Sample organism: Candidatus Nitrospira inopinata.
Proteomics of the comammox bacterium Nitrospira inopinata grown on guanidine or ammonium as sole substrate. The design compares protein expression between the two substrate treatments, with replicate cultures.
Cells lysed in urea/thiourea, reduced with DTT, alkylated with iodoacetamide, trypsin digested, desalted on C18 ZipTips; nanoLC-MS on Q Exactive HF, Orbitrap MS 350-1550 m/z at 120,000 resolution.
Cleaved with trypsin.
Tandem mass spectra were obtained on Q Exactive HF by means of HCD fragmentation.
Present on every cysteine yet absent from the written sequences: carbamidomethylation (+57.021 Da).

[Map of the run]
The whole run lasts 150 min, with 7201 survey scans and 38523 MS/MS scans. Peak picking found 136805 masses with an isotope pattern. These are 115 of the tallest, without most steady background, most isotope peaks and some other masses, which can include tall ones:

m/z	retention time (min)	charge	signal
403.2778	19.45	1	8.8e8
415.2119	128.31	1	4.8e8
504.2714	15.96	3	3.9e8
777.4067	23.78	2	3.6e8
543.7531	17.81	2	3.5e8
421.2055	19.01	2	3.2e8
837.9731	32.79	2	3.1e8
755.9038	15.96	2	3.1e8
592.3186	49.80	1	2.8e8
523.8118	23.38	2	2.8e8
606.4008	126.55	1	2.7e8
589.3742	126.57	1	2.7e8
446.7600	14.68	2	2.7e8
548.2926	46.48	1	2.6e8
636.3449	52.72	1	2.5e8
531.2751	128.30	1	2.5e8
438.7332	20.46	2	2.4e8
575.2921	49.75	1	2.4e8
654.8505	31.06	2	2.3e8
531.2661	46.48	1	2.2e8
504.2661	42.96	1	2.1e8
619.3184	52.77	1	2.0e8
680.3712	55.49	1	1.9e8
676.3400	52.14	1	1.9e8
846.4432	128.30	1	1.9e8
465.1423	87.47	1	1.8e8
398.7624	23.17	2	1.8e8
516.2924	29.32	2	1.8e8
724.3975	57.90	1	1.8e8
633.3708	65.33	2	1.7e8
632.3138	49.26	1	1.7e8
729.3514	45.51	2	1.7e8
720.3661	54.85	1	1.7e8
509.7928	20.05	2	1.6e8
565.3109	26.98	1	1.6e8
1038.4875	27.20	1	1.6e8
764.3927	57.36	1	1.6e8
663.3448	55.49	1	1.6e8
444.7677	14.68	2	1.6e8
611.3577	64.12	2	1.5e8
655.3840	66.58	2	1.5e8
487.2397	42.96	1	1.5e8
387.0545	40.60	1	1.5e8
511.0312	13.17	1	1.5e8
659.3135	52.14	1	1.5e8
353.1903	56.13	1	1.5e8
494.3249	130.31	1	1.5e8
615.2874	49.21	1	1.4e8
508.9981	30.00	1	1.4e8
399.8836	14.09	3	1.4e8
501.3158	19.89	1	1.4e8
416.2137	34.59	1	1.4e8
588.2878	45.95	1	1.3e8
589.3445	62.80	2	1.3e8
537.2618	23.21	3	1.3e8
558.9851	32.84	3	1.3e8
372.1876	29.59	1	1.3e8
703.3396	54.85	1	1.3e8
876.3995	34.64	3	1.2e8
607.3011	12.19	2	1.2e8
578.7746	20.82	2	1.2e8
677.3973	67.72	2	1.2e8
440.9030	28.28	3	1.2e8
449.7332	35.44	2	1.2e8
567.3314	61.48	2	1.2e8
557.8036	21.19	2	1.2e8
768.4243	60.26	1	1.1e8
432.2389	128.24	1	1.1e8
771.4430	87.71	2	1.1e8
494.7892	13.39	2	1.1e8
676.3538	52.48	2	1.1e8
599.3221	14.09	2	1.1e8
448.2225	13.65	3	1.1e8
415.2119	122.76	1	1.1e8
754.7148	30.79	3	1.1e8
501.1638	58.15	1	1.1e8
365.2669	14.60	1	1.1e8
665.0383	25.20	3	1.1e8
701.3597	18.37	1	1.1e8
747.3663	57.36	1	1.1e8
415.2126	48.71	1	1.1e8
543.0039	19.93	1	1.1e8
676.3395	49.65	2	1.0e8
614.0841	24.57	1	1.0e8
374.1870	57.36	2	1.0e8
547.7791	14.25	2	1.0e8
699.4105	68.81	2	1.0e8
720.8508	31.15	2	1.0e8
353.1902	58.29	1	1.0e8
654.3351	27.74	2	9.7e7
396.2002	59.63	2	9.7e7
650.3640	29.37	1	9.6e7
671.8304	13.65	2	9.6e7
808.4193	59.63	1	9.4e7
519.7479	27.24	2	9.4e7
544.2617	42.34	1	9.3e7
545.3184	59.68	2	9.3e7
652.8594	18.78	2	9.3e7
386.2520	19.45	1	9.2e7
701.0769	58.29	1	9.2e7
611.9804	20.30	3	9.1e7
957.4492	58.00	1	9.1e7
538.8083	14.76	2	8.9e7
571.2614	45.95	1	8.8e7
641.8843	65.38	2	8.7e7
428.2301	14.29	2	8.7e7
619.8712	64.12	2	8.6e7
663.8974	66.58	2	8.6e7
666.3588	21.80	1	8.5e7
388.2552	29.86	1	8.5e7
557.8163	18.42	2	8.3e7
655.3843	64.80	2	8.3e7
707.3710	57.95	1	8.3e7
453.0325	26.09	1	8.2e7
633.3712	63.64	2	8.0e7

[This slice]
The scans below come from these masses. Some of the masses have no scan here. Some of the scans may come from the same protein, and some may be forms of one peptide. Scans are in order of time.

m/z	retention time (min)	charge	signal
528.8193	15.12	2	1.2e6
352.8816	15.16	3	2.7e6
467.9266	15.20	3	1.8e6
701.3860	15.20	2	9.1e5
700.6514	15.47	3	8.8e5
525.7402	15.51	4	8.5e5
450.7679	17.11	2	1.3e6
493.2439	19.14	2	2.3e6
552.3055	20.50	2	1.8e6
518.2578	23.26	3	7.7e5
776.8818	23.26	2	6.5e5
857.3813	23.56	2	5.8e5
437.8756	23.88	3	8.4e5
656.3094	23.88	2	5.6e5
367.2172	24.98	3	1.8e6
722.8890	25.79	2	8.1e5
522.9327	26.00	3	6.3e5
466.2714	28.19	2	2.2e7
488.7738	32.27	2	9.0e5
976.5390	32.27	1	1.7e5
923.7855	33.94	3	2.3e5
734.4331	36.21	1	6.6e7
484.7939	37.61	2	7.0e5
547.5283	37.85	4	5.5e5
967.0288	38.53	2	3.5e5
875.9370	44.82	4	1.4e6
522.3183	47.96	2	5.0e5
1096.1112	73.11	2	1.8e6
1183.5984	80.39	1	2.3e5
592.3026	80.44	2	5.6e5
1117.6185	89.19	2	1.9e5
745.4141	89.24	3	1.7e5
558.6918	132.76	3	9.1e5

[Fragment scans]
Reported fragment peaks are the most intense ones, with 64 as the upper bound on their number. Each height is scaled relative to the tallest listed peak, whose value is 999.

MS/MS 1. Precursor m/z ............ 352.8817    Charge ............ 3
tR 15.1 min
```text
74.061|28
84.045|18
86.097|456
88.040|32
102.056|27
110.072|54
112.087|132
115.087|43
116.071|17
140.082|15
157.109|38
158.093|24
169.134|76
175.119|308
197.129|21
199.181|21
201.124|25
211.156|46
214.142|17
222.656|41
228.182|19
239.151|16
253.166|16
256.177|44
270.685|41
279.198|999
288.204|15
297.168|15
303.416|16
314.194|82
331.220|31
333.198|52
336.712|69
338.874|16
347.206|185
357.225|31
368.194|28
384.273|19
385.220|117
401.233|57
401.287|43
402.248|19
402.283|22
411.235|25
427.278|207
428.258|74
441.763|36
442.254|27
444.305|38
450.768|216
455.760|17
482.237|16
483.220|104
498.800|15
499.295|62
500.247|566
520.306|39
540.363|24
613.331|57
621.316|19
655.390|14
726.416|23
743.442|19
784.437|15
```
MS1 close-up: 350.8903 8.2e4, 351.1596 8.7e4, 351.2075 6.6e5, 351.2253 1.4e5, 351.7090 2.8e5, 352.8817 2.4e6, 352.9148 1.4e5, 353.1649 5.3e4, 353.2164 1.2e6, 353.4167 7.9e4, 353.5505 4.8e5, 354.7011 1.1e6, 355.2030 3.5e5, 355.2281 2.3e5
Peak identities:
E-H2O immonium	84.045
L/I immonium	86.097
D immonium	88.040
E immonium	102.056
R-NH3 immonium	112.087
y1-H2O	157.109
y1-NH3	158.093
y1	175.119
y3-NH3++	214.142
y3++	222.656
a2	228.182
b2-NH3	239.151
b2	256.177
y4-NH3++	270.685
y4++	279.198
y2-NH3	314.194
y2	331.220
y5++	336.712
parent-NH3+++	347.206
a3	357.225
b3-NH3	368.194
b3	385.220
y6++	401.233
y3-NH3	427.278
b7++	441.763
y7-NH3++	442.254
y3	444.305
y7++	450.768
b4-H2O	482.237
b4-NH3	483.220
b4	500.247
y4-NH3	540.363
b5	613.331
y5-NH3	655.390
b6	726.416
y6-NH3	784.437
Proposed peptides: {"RVEDILRR": 0.99}
From: Uroporphyrinogen decarboxylase (hemE, A0A0S4KT23, Candidatus Nitrospira)

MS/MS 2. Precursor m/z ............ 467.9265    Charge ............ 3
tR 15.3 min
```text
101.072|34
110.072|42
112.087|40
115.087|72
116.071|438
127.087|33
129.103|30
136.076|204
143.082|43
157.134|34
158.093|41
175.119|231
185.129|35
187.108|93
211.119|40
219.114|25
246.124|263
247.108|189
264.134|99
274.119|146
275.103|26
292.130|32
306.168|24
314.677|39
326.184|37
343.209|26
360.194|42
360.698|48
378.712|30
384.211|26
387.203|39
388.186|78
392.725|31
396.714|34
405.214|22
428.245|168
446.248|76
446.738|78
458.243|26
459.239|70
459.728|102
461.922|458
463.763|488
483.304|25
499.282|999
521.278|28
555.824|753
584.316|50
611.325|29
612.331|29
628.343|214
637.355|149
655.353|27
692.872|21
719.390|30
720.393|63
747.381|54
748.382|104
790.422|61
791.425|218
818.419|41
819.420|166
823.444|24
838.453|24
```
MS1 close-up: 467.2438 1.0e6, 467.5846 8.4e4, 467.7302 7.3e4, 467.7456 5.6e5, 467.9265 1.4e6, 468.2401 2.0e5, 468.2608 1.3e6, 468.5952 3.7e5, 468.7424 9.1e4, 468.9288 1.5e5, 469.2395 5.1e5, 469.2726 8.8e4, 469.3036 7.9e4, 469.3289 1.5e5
Peak identities:
a1	101.072
R-NH3 immonium	112.087
AA-CO internal	115.087
Y immonium	136.076
AA internal	143.082
LA-CO internal	157.134
y1-NH3	158.093
y1	175.119
LA internal	185.129
a2	264.134
b2-H2O	274.119
b2-NH3	275.103
b2	292.130
y6++	314.677
y3-NH3	326.184
y3	343.209
b7-H2O++	378.712
y7-NH3++	384.211
b3-H2O	387.203
b3-NH3	388.186
y7++	392.725
b3	405.214
y8++	428.245
b4-H2O	458.243
parent-H2O+++	461.922
y9++	463.763
y10++	499.282
b10-H2O++	521.278
y11++	555.824
y6	628.343
y12++	637.355
y8-NH3	838.453
Proposed peptides: {"QYLAAARPTSPAR": 0.99}
From: CRISPR-associated protein (NITINOP_1045, A0A0S4KUF1, Candidatus Nitrospira)

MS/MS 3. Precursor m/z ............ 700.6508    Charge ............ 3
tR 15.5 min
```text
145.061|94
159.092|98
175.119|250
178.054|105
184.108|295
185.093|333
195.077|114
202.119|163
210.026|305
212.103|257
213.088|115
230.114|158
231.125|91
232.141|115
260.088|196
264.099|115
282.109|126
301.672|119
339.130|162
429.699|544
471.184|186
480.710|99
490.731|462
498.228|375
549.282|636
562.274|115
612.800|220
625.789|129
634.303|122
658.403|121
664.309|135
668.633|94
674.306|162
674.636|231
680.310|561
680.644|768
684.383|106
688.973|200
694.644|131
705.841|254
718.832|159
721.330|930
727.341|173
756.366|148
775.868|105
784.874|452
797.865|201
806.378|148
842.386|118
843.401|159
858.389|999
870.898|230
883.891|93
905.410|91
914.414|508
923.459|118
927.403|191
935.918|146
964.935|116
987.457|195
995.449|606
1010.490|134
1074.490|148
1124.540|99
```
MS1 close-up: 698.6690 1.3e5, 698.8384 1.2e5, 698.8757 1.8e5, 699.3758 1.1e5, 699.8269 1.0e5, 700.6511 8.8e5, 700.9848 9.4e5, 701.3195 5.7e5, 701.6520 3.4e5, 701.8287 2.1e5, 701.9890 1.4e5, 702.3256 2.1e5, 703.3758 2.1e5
Peak identities: none
Proposed peptides: no confident match

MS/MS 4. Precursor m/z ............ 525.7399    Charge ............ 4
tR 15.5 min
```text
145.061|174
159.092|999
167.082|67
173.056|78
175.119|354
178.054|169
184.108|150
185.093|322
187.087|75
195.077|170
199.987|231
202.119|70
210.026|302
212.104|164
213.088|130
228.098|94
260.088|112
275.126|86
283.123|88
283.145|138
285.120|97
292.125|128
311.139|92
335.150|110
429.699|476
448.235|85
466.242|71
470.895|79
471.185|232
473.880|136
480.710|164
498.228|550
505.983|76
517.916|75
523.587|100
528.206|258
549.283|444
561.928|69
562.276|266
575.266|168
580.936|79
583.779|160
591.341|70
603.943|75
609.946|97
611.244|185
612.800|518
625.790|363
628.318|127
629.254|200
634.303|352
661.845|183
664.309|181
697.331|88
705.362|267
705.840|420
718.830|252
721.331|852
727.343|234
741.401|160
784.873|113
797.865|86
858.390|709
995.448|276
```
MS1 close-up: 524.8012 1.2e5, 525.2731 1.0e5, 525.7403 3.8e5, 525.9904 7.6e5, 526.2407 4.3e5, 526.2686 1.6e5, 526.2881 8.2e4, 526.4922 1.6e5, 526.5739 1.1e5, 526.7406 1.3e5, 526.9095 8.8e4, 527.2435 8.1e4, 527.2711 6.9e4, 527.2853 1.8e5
Peak identities: none
Proposed peptides: no reliable match

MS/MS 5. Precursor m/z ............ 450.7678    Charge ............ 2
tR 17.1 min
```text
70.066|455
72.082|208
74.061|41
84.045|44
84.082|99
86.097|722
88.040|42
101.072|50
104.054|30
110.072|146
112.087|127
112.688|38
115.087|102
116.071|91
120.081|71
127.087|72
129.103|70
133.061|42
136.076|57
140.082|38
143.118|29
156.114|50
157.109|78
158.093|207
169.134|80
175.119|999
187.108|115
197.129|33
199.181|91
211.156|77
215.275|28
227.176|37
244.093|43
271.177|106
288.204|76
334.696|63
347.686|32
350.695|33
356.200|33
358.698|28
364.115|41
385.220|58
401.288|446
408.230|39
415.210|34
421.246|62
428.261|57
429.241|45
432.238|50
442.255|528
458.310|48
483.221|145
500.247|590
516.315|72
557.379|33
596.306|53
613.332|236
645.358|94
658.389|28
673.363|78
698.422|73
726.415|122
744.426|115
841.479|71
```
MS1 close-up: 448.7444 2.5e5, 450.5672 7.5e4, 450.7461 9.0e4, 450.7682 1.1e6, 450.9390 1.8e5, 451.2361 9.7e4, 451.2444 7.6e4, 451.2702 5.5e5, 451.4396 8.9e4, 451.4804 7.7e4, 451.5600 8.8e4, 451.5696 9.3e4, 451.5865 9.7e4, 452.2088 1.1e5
Compared with scan 1, this peptide measures about 156.10 Da lighter. Recurring here: scan 1's b3, b4, b5, b6 and y1. Shifted by that mass: scan 1's y3 to 288.204 (y2 here).
Peak identities:
V immonium	72.082
E-H2O immonium	84.045
L/I immonium	86.097
D immonium	88.040
R-NH3 immonium	112.087
y1-H2O	157.109
y1-NH3	158.093
y1	175.119
IL-CO internal	199.181
IL internal	227.176
y2-NH3	271.177
y2	288.204
b3	385.220
y3	401.288
parent-NH3++	442.255
b4-NH3	483.221
b4	500.247
y4	516.315
b5-NH3	596.306
b5	613.332
y5	645.358
a6	698.422
b6	726.415
y6	744.426
Proposed peptides: {"RVEDILR": 0.99}
From: Uroporphyrinogen decarboxylase (hemE, A0A0S4KT23, Candidatus Nitrospira)

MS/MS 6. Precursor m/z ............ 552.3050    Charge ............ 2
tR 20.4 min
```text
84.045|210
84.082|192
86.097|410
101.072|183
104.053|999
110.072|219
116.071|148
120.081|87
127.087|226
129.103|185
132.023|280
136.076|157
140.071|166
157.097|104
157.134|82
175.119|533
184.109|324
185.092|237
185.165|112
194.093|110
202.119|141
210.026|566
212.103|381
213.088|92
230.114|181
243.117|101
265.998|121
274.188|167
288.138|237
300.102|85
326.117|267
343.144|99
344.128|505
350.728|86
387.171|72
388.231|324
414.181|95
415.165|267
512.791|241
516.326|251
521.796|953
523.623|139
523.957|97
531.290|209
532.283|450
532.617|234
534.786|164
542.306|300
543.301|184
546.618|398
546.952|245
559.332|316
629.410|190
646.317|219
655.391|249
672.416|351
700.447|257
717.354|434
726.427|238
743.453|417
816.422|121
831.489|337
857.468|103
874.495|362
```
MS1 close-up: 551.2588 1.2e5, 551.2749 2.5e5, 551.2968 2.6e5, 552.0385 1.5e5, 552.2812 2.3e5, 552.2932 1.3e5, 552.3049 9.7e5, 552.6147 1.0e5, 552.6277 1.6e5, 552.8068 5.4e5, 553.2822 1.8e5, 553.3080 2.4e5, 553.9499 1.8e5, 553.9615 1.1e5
Peak identities:
Q-NH3 immonium	84.045
L/I immonium	86.097
a1	101.072
M immonium	104.053
y1	175.119
a2	202.119
b2-H2O	212.103
b2-NH3	213.088
b2	230.114
y2	274.188
b3-H2O	343.144
b3-NH3	344.128
y3	388.231
b4-H2O	414.181
b4-NH3	415.165
y4-NH3	542.306
parent-H2O++	543.301
y4	559.332
y5-NH3	655.391
y5	672.416
y6-NH3	726.427
y6	743.453
y7-NH3	857.468
y7	874.495
Proposed peptides: {"QTMALK(carb)NVR": 0.90}
From: pre-crRNA processing endonuclease (NITINOP_2579, A0A0S4KUS9, Candidatus Nitrospira)

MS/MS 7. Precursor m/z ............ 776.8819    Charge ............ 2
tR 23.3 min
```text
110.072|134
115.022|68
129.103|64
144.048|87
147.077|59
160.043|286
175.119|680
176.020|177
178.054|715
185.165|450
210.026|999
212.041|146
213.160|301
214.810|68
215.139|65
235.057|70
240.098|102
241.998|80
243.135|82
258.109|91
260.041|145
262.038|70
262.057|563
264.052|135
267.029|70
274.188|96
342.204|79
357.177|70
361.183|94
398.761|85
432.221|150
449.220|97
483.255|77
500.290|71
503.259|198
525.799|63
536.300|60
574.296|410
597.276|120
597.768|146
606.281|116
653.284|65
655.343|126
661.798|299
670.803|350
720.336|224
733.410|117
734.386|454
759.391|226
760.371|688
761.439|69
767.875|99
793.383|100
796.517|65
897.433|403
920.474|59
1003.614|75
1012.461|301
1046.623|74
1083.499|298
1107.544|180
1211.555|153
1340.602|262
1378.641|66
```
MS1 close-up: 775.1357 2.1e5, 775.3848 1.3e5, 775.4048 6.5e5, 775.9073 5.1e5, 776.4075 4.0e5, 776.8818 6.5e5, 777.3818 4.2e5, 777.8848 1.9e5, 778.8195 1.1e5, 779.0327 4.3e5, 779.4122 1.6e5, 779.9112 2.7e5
Peak identities:
H immonium	110.072
y1	175.119
a2	185.165
b2	213.160
EQ-H2O internal	240.098
EQ internal	258.109
b3	342.204
VEQ internal	357.177
y3	361.183
y4	432.221
y8++	449.220
y5	503.259
y6	574.296
y11-H2O++	597.276
y11-NH3++	597.768
y11++	606.281
y12-H2O++	661.798
y12++	670.803
y13++	720.336
y7	760.371
parent-H2O++	767.875
b7	793.383
y8	897.433
y9	1012.461
y10	1083.499
y11	1211.555
y12	1340.602
b13	1378.641
Proposed peptides: {"IVEQADHWAAAADR": 0.99}
From: CRISPR-associated protein (NITINOP_1045, A0A0S4KUF1, Candidatus Nitrospira)

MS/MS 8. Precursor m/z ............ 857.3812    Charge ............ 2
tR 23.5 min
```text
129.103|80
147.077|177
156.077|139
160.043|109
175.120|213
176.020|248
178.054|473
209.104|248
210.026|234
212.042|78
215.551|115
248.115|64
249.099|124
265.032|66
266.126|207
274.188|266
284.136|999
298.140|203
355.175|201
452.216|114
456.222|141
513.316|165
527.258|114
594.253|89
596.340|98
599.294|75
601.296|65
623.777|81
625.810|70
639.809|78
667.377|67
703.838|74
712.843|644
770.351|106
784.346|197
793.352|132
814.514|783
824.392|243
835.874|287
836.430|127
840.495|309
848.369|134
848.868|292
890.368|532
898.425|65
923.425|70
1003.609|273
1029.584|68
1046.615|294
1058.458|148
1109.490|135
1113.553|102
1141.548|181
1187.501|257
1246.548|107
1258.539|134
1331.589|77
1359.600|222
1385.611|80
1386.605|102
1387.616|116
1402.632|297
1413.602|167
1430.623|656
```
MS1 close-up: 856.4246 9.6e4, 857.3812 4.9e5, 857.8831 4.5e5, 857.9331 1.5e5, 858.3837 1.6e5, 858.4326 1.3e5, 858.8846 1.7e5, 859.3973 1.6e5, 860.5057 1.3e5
Peak identities:
y1	147.077
AH internal	209.104
y2-H2O	266.126
y2	284.136
EPA internal	298.140
y3	355.175
y4	456.222
y5	527.258
b10++	594.253
y13-H2O++	703.838
y13++	712.843
y14++	770.351
b14++	784.346
y8	824.392
parent-H2O++	848.369
parent-NH3++	848.868
b7	890.368
b9	1058.458
b10	1187.501
b11	1258.539
a13	1402.632
b13-NH3	1413.602
b13	1430.623
Proposed peptides: {"(carb)-MDVRESEPAEATAHQ": 0.75}
From: CRISPR-associated protein (NITINOP_1045, A0A0S4KUF1, Candidatus Nitrospira), if the peptide is right

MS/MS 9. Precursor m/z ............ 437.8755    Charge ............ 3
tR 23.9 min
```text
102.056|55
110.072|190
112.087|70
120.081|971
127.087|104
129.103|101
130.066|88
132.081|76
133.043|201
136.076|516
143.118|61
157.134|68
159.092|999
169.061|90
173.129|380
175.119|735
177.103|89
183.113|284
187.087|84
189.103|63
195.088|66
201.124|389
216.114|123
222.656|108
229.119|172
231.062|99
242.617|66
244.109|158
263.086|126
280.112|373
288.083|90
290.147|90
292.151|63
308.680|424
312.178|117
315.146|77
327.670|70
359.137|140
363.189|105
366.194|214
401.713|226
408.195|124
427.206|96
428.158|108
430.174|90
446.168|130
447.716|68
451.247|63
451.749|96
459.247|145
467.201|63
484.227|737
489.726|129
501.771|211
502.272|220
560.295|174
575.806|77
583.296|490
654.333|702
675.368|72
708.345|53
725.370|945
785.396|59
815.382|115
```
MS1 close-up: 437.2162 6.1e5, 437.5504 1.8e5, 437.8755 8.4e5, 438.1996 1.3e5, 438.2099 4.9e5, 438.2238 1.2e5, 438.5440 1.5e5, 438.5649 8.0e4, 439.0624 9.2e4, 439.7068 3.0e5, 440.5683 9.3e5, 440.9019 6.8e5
Peak identities:
H immonium	110.072
R-NH3 immonium	112.087
W immonium	159.092
y1	175.119
GH internal	195.088
a2	201.124
GW-CO internal	216.114
b2	229.119
DD internal	231.062
y4++	242.617
GW internal	244.109
DDG internal	288.083
y2	290.147
y5++	292.151
GWA internal	315.146
y6++	327.670
DGW internal	359.137
y7++	363.189
y3	427.206
DGWA internal	430.174
y8-NH3++	447.716
y4-NH3	467.201
y4	484.227
y5	583.296
y6	654.333
y7-NH3	708.345
y7	725.370
Proposed peptides: {"LDDGWAAVGHDR": 0.99}
From: Uroporphyrinogen decarboxylase (hemE, A0A0S4KT23, Candidatus Nitrospira)

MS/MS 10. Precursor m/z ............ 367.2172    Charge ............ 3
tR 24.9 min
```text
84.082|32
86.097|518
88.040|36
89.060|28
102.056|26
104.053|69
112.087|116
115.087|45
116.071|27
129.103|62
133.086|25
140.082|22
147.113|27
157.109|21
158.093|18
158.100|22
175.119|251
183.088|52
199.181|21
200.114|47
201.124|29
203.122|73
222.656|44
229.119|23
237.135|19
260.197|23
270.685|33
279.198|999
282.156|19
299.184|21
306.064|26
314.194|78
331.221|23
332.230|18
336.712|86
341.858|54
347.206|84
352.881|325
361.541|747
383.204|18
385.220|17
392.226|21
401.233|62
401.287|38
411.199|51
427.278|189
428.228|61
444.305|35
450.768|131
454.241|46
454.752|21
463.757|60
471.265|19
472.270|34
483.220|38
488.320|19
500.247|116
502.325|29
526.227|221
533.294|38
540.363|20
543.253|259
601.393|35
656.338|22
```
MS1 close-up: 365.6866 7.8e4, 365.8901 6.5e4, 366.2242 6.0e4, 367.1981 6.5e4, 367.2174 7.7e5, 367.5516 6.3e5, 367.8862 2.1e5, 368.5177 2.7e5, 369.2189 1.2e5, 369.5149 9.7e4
Relative to scan 1, this peptide measures about 43.01 Da heavier. Shared peaks include that scan's y1, y2, y3, y3++, y4++, y5++, y6++ and y7++. Moved by the same mass: that scan's b2 to 299.184, b3 to 428.228, b4 to 543.253, b5 to 656.338.
Peak identities:
L/I immonium	86.097
D immonium	88.040
E immonium	102.056
R-NH3 immonium	112.087
y1-H2O	157.109
y1-NH3	158.093
y1	175.119
b1	200.114
VE-CO internal	201.124
y3++	222.656
VE internal	229.119
y4-NH3++	270.685
y4++	279.198
b2-NH3	282.156
b2	299.184
y2-NH3	314.194
y2	331.221
y5++	336.712
parent-NH3+++	361.541
y6-H2O++	392.226
y6++	401.233
b3-NH3	411.199
y3-NH3	427.278
b3	428.228
y3	444.305
y7++	450.768
b7-NH3++	454.752
b4-NH3	526.227
y4-NH3	540.363
b4	543.253
b5	656.338
Proposed peptides: {"(carb)-RVEDILRR": 0.85}
From: Uroporphyrinogen decarboxylase (hemE, A0A0S4KT23, Candidatus Nitrospira)

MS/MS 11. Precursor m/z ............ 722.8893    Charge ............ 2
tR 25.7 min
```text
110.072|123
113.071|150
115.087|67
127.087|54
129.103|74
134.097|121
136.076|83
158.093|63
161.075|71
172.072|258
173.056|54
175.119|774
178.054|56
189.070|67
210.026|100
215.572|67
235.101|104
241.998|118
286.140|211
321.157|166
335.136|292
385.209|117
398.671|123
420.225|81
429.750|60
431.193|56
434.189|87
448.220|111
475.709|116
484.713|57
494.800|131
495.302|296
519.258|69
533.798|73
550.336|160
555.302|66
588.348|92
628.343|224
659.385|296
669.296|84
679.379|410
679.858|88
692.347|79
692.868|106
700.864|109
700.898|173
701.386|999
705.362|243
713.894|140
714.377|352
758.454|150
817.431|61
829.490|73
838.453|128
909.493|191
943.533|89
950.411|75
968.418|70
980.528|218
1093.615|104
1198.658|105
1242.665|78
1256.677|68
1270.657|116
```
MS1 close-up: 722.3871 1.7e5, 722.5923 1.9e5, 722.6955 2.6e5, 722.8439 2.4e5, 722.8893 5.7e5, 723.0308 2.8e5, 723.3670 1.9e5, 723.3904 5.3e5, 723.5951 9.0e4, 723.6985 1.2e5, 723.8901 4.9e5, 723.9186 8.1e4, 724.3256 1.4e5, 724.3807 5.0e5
Relative to scan 2, the neutral mass is about 43.01 Da heavier. Recurring here: that scan's y1 and y6. Shifted by that mass: that scan's b2 to 335.136, b3 to 448.220.
Peak identities:
Y immonium	136.076
y1-NH3	158.093
b1	172.072
y1	175.119
PTS internal	286.140
b2	335.136
a3	420.225
b3-NH3	431.193
b3	448.220
b4	519.258
y6	628.343
parent-NH3++	714.377
b7	817.431
y8-NH3	838.453
y9-NH3	909.493
y10-NH3	980.528
y11-NH3	1093.615
a12	1242.665
y12-NH3	1256.677
b12	1270.657
Proposed peptides: {"(carb)-QYLAAARPTSPAR": 0.90}
From: CRISPR-associated protein (NITINOP_1045, A0A0S4KUF1, Candidatus Nitrospira)

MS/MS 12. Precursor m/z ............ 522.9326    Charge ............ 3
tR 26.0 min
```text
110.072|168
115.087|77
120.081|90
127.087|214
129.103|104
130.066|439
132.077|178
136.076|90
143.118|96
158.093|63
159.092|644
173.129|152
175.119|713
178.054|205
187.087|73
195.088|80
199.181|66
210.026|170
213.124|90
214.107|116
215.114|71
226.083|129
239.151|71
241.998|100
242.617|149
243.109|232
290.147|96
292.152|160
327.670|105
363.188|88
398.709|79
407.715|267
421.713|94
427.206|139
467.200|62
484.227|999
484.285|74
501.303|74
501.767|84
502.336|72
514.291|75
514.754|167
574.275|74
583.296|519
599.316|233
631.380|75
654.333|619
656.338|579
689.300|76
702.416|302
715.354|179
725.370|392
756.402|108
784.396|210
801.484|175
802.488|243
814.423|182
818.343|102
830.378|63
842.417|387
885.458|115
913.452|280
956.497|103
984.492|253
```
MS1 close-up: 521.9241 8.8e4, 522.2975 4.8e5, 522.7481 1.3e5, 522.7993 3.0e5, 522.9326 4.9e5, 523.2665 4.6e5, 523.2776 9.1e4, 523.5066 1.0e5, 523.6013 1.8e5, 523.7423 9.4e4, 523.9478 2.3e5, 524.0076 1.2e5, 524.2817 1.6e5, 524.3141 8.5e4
Against scan 9, this peptide measures about 255.17 Da heavier. Shared peaks include that scan's y4, y4++, y5, y5++, y6, y6++, y7 and y7++. Shifted by that mass: scan 9's b2 to 484.285 (b4 here).
Peak identities:
H immonium	110.072
y1-NH3	158.093
W immonium	159.092
y1	175.119
GH internal	195.088
y3++	214.107
b2-NH3	239.151
y4++	242.617
y2	290.147
y5++	292.152
y6++	327.670
y7++	363.188
b7++	421.713
y3	427.206
y4-NH3	467.200
y4	484.227
b4	484.285
y5	583.296
b5	599.316
y6	654.333
b6	656.338
y7	725.370
a7	814.423
b7	842.417
a8	885.458
b8	913.452
a9	956.497
b9	984.492
Proposed peptides: {"VRLDDGWAAVGHDR": 0.99}
From: Uroporphyrinogen decarboxylase (hemE, A0A0S4KT23, Candidatus Nitrospira)
Likely interfering peptide: NQVAELTLR/2 at m/z 522.30, with b2 243.109, y4 502.336, y5 631.380, y6 702.416, y7 801.484

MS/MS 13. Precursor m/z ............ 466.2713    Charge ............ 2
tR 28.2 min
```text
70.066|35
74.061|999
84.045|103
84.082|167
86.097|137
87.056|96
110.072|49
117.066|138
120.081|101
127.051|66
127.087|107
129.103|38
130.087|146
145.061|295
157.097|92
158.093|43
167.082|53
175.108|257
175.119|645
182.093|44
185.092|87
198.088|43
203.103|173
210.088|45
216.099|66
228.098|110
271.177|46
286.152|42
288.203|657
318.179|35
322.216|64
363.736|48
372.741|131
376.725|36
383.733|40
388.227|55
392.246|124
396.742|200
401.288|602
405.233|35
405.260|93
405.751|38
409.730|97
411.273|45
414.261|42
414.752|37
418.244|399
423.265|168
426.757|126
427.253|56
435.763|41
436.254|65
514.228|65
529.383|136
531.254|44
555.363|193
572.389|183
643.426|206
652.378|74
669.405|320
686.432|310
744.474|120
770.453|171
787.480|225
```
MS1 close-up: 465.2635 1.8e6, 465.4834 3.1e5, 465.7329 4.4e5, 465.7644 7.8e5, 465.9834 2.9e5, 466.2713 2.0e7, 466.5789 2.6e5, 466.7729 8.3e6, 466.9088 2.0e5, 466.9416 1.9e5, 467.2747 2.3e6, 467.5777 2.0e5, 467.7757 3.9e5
Peak identities:
T immonium	74.061
E-H2O immonium	84.045
L/I immonium	86.097
a2	117.066
b2-H2O	127.051
b2	145.061
y1-NH3	158.093
y1	175.119
b3-H2O	228.098
y2-NH3	271.177
ER internal	286.152
y2	288.203
y3	401.288
b5-NH3	514.228
b5	531.254
y5-NH3	669.405
y5	686.432
y6-NH3	770.453
y6	787.480
Proposed peptides: {"SGTERLLR": 0.75}
From: CTP synthase (pyrG, A0A0S4KTQ0, Candidatus Nitrospira), if the peptide is right

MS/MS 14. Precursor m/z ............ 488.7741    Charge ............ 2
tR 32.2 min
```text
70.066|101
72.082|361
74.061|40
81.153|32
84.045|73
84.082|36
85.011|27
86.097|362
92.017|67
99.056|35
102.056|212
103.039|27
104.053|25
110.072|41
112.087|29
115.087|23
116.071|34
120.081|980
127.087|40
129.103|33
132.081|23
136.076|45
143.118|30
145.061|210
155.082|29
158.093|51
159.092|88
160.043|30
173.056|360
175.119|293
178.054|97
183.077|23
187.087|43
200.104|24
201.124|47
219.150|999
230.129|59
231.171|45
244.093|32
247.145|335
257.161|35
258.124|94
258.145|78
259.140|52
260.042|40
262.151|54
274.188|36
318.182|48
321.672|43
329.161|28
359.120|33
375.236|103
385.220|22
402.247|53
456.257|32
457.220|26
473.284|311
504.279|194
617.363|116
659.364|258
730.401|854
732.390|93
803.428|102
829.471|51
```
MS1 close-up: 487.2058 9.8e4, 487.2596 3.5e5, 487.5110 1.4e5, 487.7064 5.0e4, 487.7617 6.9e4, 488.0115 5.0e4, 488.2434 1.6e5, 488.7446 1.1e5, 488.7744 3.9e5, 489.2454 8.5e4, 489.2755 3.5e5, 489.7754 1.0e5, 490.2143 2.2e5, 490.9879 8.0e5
Peak identities:
V immonium	72.082
Q-NH3 immonium	84.045
R-NH3 immonium	112.087
F immonium	120.081
y1-NH3	158.093
W immonium	159.092
y1	175.119
AQ internal	200.104
a2	219.150
AW-CO internal	230.129
b2	247.145
y2-NH3	257.161
AW internal	258.124
y2	274.188
b3	318.182
y5-NH3++	321.672
AWA internal	329.161
y3-NH3	385.220
y3	402.247
y4-NH3	456.257
AWAQ internal	457.220
y4	473.284
y5	659.364
y6	730.401
y7	829.471
Proposed peptides: {"FVAWAQVR": 0.99}
From: CRISPR-associated protein (NITINOP_1045, A0A0S4KUF1, Candidatus Nitrospira)

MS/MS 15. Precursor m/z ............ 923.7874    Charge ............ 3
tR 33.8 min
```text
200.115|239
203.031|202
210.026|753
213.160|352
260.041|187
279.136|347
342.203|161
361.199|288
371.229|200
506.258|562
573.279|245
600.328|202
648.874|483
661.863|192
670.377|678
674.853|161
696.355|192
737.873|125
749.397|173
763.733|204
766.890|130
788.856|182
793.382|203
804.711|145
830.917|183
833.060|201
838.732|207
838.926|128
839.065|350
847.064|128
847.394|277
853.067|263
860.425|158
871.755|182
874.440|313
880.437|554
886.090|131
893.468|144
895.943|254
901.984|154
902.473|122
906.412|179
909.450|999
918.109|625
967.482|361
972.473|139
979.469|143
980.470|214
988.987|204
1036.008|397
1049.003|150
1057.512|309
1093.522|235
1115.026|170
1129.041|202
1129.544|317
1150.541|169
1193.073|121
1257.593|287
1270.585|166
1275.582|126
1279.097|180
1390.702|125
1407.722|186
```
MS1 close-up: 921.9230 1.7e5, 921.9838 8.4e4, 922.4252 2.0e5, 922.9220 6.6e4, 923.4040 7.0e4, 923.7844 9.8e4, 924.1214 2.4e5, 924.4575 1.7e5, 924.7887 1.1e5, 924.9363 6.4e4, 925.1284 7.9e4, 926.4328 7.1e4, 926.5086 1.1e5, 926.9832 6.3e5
Peak identities:
b2	213.160
b3	342.203
y4	506.258
y11++	696.355
b7	793.382
y22+++	853.067
y15++	860.425
y23+++	886.090
y16++	895.943
parent-NH3+++	918.109
b8	979.469
b18-H2O++	980.470
y17++	988.987
y18-NH3++	1049.003
y18++	1057.512
y19++	1115.026
y20++	1150.541
y22-NH3++	1270.585
y22++	1279.097
Proposed peptides: {"IVEQADHWAAAADRAQFPK(carb)DTTER": 0.25}
From: CRISPR-associated protein (NITINOP_1045, A0A0S4KUF1, Candidatus Nitrospira), if the peptide is right

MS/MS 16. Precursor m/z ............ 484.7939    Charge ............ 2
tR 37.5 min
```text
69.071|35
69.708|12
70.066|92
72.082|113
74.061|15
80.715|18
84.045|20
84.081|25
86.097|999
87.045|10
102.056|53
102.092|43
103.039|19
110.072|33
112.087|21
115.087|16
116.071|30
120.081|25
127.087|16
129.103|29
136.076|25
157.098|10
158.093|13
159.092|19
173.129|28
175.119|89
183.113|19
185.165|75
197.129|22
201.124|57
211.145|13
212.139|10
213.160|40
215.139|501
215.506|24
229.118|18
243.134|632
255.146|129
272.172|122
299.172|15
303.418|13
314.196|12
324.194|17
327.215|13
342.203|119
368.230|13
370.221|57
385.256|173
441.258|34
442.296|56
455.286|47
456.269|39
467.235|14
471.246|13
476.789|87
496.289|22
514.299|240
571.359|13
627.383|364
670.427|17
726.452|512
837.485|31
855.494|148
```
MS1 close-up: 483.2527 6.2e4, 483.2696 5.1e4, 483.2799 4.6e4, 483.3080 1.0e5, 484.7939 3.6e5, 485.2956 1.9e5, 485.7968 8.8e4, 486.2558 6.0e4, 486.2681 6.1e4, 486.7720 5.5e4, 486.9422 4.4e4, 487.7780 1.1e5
Peak identities:
P immonium	70.066
V immonium	72.082
E-H2O immonium	84.045
L/I immonium	86.097
E immonium	102.056
R-NH3 immonium	112.087
y1-NH3	158.093
y1	175.119
VL-CO internal	185.165
EV-CO internal	201.124
IP internal	211.145
VL internal	213.160
a2	215.139
EV internal	229.118
b2	243.134
y2-NH3	255.146
y2	272.172
y5++	314.196
b3-H2O	324.194
b3	342.203
y3-NH3	368.230
y3	385.256
b4	455.286
EVLE internal	471.246
y4-H2O	496.289
y4	514.299
y5	627.383
y6	726.452
y7-H2O	837.485
y7	855.494
Proposed peptides: {"IEVLEIPR": 0.99}
From: pre-crRNA processing endonuclease (NITINOP_2579, A0A0S4KUS9, Candidatus Nitrospira)

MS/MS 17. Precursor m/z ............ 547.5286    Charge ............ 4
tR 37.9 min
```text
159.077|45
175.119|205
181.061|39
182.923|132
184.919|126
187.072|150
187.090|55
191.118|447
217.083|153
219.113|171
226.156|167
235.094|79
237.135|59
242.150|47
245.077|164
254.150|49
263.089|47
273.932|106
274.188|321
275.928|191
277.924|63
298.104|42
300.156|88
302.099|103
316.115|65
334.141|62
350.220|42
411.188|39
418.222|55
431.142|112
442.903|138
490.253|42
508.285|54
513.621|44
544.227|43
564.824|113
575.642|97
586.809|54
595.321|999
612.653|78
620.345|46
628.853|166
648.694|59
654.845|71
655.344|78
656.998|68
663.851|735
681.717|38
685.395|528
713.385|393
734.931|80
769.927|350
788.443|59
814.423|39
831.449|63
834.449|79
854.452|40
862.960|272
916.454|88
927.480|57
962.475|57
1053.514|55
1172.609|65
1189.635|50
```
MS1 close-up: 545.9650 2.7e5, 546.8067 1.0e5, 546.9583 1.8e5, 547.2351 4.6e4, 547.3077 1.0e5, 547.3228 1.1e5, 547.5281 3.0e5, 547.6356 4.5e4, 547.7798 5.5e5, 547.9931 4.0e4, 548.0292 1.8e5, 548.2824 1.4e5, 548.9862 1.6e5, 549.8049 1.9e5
Peak identities:
AD-CO internal	159.077
y1	175.119
AD internal	187.072
a2	191.118
DE-CO internal	217.083
b2	219.113
VH internal	237.135
DE internal	245.077
y2	274.188
ADE-H2O internal	298.104
GEL internal	300.156
DEG internal	302.099
ADE internal	316.115
b3	334.141
LVH internal	350.220
y6++	418.222
DEGE internal	431.142
y11+++	442.903
y8++	490.253
y13+++	513.621
y15+++	575.642
y10-NH3++	586.809
y10++	595.321
y11-H2O++	654.845
y11-NH3++	655.344
y17+++	656.998
y11++	663.851
y12++	713.385
y13++	769.927
y14++	834.449
y15-NH3++	854.452
y15++	862.960
y16++	927.480
y8-NH3	962.475
y10-NH3	1172.609
y10	1189.635
Proposed peptides: {"FADEGELVHPLSGERFEVR": 0.99}
From: CRISPR-associated protein (NITINOP_1045, A0A0S4KUF1, Candidatus Nitrospira)

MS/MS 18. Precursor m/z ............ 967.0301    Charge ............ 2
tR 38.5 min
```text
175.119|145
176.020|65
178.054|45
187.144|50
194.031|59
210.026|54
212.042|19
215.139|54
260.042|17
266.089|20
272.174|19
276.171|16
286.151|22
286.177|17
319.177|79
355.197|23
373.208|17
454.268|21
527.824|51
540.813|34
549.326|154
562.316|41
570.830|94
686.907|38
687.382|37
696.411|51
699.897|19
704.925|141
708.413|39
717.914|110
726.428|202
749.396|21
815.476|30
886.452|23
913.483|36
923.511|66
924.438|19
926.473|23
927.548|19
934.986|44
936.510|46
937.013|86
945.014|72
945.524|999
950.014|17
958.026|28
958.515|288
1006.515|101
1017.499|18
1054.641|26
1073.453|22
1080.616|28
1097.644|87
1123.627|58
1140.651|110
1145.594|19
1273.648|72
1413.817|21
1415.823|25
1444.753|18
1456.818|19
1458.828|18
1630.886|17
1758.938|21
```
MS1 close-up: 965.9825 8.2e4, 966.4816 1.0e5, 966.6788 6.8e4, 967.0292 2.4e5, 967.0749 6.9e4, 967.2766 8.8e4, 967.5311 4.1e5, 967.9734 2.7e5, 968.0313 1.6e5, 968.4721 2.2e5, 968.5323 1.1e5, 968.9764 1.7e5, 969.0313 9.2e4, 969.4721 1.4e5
Peak identities:
y1	175.119
a2	187.144
b2	215.139
y2-NH3	286.151
b3	286.177
b4-H2O	355.197
b4	373.208
b5-H2O	454.268
b9	927.548
parent-H2O++	958.026
parent-NH3++	958.515
y8	1006.515
y9-NH3	1145.594
y11-NH3	1273.648
y12-NH3	1444.753
b15	1630.886
b16	1758.938
Proposed peptides: {"TLASVK(carb)GARPFSQLMQR": 0.40}
From: CRISPR-associated protein (NITINOP_1045, A0A0S4KUF1, Candidatus Nitrospira), if the peptide is right

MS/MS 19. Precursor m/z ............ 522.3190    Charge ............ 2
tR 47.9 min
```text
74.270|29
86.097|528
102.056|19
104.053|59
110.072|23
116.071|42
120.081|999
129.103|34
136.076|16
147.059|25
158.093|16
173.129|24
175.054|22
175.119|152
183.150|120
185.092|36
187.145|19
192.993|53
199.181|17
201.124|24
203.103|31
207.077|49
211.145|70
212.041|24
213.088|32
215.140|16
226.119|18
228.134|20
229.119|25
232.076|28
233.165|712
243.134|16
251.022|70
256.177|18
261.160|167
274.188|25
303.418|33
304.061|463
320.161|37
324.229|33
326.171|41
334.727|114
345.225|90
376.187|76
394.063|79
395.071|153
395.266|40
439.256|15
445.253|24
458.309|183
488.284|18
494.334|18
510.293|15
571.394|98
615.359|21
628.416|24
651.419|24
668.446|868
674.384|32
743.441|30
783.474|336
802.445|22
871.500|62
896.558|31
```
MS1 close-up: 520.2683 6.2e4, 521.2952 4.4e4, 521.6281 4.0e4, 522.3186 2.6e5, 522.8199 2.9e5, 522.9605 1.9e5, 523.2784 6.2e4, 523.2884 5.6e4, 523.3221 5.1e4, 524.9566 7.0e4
Peak identities:
L/I immonium	86.097
F immonium	120.081
y1-NH3	158.093
y1	175.119
PI-CO internal	183.150
DP-CO internal	185.092
LD-CO internal	201.124
PI internal	211.145
DP internal	213.088
LD internal	229.119
a2	233.165
y2-H2O	256.177
b2	261.160
y2	274.188
PIL internal	324.229
LDP internal	326.171
y6++	334.727
y3	345.225
b3	376.187
PILA internal	395.266
LDPI internal	439.256
y4	458.309
PILAV internal	494.334
y5	571.394
y6-NH3	651.419
y6	668.446
y7	783.474
y8	896.558
Proposed peptides: {"FLDPILAVR": 0.99}
From: Chromosome partitioning protein ParB (NITINOP_1439, A0A0S4KTE9, Candidatus Nitrospira)

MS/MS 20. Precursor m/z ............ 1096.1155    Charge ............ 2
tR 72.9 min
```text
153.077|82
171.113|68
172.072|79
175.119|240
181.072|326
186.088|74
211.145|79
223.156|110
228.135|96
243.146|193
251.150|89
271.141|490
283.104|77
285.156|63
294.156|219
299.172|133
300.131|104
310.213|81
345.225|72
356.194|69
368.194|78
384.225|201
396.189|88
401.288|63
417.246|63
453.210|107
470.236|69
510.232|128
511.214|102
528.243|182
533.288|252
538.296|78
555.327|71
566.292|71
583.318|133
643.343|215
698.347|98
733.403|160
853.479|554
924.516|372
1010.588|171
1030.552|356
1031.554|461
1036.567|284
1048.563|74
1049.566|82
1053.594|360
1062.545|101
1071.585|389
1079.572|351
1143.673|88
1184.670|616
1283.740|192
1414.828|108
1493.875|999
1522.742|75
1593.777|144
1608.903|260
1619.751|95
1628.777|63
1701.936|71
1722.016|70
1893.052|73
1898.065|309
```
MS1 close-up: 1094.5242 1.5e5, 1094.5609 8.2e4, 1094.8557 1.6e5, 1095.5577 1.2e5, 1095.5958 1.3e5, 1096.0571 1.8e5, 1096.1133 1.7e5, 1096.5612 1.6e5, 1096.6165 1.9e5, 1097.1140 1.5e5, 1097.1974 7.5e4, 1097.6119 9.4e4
Peak identities:
b2	171.113
GN internal	172.072
y1	175.119
QG internal	186.088
PL internal	211.145
VQ internal	228.135
VQG internal	285.156
b3	299.172
QGN internal	300.131
PLV internal	310.213
b4	356.194
y3	417.246
b5-NH3	453.210
b5	470.236
a6	555.327
b6-NH3	566.292
b6	583.318
y5	643.343
b7	698.347
y7	853.479
y8	924.516
y9	1071.585
y10	1184.670
y11	1283.740
y13	1493.875
y14	1608.903
y17	1893.052
Proposed peptides: {"AVQGNLDPLVLFAPLPEIER": 0.99}
From: Uroporphyrinogen decarboxylase (hemE, A0A0S4KT23, Candidatus Nitrospira)

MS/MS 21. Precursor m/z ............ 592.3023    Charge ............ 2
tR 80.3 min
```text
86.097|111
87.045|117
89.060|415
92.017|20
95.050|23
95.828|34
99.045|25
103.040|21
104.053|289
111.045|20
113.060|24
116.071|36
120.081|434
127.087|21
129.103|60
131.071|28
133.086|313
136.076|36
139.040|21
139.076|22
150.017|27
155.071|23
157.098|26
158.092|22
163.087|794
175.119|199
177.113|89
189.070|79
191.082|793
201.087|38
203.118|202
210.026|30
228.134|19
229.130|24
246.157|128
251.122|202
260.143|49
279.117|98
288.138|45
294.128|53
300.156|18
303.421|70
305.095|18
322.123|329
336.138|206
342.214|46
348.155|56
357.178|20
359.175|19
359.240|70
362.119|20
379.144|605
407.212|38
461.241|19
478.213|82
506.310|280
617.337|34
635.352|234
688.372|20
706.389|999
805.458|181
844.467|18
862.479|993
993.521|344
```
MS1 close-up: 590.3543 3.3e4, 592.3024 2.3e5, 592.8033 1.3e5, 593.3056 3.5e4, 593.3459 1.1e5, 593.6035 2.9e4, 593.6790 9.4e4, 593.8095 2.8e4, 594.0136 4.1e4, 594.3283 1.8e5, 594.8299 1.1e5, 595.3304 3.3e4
Peak identities:
L/I immonium	86.097
M immonium	104.053
F immonium	120.081
GV-CO internal	129.103
GV internal	157.098
y1-NH3	158.092
a1	163.087
y1	175.119
MG internal	189.070
b1	191.082
AE internal	201.087
GVA internal	228.134
y2-NH3	229.130
y2	246.157
MGV internal	288.138
a2	294.128
VAE internal	300.156
b2	322.123
y3-NH3	342.214
AEF internal	348.155
GVAE internal	357.178
MGVA internal	359.175
y3	359.240
b3	379.144
AEFL internal	461.241
b4	478.213
y4	506.310
y5-H2O	617.337
y5	635.352
y6-H2O	688.372
y6	706.389
y7	805.458
y8-H2O	844.467
y8	862.479
y9	993.521
Proposed peptides: {"(carb)-FMGVAEFLAR": 0.90}
From: CRISPR-associated protein (NITINOP_1045, A0A0S4KUF1, Candidatus Nitrospira)

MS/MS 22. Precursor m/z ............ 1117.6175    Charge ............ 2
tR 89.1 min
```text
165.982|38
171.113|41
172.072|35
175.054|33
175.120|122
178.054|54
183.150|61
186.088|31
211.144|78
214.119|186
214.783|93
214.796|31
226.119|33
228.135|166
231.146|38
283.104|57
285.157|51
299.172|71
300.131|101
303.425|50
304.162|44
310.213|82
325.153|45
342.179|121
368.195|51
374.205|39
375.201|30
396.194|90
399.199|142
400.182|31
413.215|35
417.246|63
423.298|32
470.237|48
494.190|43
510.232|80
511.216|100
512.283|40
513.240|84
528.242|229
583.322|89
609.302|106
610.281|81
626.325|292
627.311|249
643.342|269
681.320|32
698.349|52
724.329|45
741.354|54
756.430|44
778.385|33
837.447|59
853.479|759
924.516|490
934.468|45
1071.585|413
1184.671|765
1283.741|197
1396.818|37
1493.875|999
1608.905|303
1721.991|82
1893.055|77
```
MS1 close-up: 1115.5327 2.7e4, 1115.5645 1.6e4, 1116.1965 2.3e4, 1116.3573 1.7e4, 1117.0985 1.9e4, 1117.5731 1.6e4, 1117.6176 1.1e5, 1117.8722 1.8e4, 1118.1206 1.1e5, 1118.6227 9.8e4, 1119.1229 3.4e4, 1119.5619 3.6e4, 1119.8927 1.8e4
Compared with scan 20, this peptide measures about 43.00 Da heavier. The peaks in common include scan 20's y7, y8, y9, y10, y11, y13, y14 and y17. Shifted by that mass: that scan's b2 to 214.119, b3 to 342.179, b4 to 399.199, b5 to 513.240, b6 to 626.325.
Peak identities:
GN internal	172.072
y1	175.120
PL-CO internal	183.150
QG internal	186.088
PL internal	211.144
b2	214.119
VQ internal	228.135
VQG internal	285.157
QGN internal	300.131
y2	304.162
PLV internal	310.213
b3-NH3	325.153
b3	342.179
b4	399.199
GNLD internal	400.182
QGNL internal	413.215
y3	417.246
PLVL internal	423.298
b5	513.240
b6-NH3	609.302
b6	626.325
y5	643.342
b7-NH3	724.329
b7	741.354
y6	756.430
y7	853.479
y8	924.516
b9-NH3	934.468
y9	1071.585
y10	1184.671
y11	1283.741
y12	1396.818
y13	1493.875
y14	1608.905
y15	1721.991
y17	1893.055
Proposed peptides: {"(carb)-AVQGNLDPLVLFAPLPEIER": 0.75}
From: Uroporphyrinogen decarboxylase (hemE, A0A0S4KT23, Candidatus Nitrospira), if the peptide is right

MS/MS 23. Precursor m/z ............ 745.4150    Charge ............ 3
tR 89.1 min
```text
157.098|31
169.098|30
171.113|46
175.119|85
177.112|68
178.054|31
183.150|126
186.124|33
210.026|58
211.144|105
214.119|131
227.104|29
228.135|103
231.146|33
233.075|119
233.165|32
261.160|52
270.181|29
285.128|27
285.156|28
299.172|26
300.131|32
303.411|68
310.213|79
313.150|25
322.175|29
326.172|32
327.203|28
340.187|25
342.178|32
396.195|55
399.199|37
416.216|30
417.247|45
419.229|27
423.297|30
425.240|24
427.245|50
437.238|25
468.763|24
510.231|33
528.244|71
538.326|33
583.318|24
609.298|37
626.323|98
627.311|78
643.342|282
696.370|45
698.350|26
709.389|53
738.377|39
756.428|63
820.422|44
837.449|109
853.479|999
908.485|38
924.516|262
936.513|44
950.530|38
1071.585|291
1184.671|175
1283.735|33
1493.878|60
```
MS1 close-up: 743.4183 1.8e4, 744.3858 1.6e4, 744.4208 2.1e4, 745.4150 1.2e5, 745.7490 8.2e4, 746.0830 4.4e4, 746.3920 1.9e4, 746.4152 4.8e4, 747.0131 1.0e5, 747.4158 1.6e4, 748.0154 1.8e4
Relative to scan 20, the neutral mass is about 43.01 Da heavier. Recurring here: scan 20's y3, y5, y7, y8, y9, y10, y11 and y13. Shifted by that mass: scan 20's b2 to 214.119, b3 to 342.178, b4 to 399.199, b6 to 626.323.
Peak identities:
AP internal	169.098
y1	175.119
PL-CO internal	183.150
a2	186.124
PL internal	211.144
b2	214.119
PE internal	227.104
VQ internal	228.135
LF-CO internal	233.165
LF internal	261.160
VQG internal	285.156
QGN internal	300.131
PLV internal	310.213
y5++	322.175
LDP internal	326.172
LPE internal	340.187
b3	342.178
b4	399.199
y3	417.247
PLVL internal	423.297
DPLV internal	425.240
y7++	427.245
PLPE internal	437.238
b6-NH3	609.298
b6	626.323
y5	643.342
y6	756.428
y7	853.479
y8	924.516
y9	1071.585
y10	1184.671
y11	1283.735
y13	1493.878
Proposed peptides: {"(carb)-AVQGNLDPLVLFAPLPEIER": 0.85}
From: Uroporphyrinogen decarboxylase (hemE, A0A0S4KT23, Candidatus Nitrospira)

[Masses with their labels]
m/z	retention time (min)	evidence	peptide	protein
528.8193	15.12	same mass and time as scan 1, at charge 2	RVEDILRR	hemE
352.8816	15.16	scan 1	RVEDILRR	hemE
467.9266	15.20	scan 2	QYLAAARPTSPAR	CRISPR-associated protein (A0A0S4KUF1)
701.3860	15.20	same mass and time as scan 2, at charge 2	QYLAAARPTSPAR	CRISPR-associated protein (A0A0S4KUF1)
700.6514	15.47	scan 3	unassigned	-
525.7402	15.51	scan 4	unassigned	-
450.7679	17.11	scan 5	RVEDILR	hemE
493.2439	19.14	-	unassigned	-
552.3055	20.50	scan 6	QTMALK(carb)NVR	pre-crRNA processing endonuclease (A0A0S4KUS9)
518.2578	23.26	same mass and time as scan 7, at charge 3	IVEQADHWAAAADR	CRISPR-associated protein (A0A0S4KUF1)
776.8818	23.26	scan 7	IVEQADHWAAAADR	CRISPR-associated protein (A0A0S4KUF1)
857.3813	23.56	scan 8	(carb)-MDVRESEPAEATAHQ (uncertain)	CRISPR-associated protein (A0A0S4KUF1), if the peptide is right
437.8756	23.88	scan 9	LDDGWAAVGHDR	hemE
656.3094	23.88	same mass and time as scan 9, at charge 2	LDDGWAAVGHDR	hemE
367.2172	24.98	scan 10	(carb)-RVEDILRR	hemE
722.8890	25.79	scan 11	(carb)-QYLAAARPTSPAR	CRISPR-associated protein (A0A0S4KUF1)
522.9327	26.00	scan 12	VRLDDGWAAVGHDR	hemE
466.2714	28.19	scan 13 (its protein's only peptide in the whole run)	SGTERLLR (uncertain)	pyrG, if the peptide is right (rests on one peptide)
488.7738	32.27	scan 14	FVAWAQVR	CRISPR-associated protein (A0A0S4KUF1)
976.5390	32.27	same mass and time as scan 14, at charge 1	FVAWAQVR	CRISPR-associated protein (A0A0S4KUF1)
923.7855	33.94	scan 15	IVEQADHWAAAADRAQFPK(carb)DTTER (only a guess)	CRISPR-associated protein (A0A0S4KUF1), if the peptide is right
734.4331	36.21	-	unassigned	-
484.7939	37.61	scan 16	IEVLEIPR	pre-crRNA processing endonuclease (A0A0S4KUS9)
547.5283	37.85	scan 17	FADEGELVHPLSGERFEVR	CRISPR-associated protein (A0A0S4KUF1)
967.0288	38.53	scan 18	TLASVK(carb)GARPFSQLMQR (only a guess)	CRISPR-associated protein (A0A0S4KUF1), if the peptide is right
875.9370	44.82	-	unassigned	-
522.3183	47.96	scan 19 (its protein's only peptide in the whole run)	FLDPILAVR	Chromosome partitioning protein ParB (A0A0S4KTE9) (rests on one peptide)
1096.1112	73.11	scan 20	AVQGNLDPLVLFAPLPEIER	hemE
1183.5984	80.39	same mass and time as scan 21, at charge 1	(carb)-FMGVAEFLAR	CRISPR-associated protein (A0A0S4KUF1)
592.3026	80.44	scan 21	(carb)-FMGVAEFLAR	CRISPR-associated protein (A0A0S4KUF1)
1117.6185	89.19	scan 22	(carb)-AVQGNLDPLVLFAPLPEIER (uncertain)	hemE, if the peptide is right
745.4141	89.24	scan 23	(carb)-AVQGNLDPLVLFAPLPEIER	hemE
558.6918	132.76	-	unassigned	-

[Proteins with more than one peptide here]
- Scans 1, 5, 9, 10, 12, 20 and 23: 5 peptides of Uroporphyrinogen decarboxylase (hemE, A0A0S4KT23, Candidatus Nitrospira). These scans cover residues 266-307 of its 344 residues. Scan 22 may belong here too.
- Scans 2, 7, 11, 14, 17 and 21: 5 peptides of CRISPR-associated protein (NITINOP_1045, A0A0S4KUF1, Candidatus Nitrospira). These scans cover residues 71-84, 95-121, 703-715 and 955-964 of its 982 residues. Scans 8, 15 and 18 may belong here too.
- Scans 6 and 16: 2 peptides of pre-crRNA processing endonuclease (NITINOP_2579, A0A0S4KUS9, Candidatus Nitrospira). These scans cover residues 70-77 and 129-137 of its 256 residues.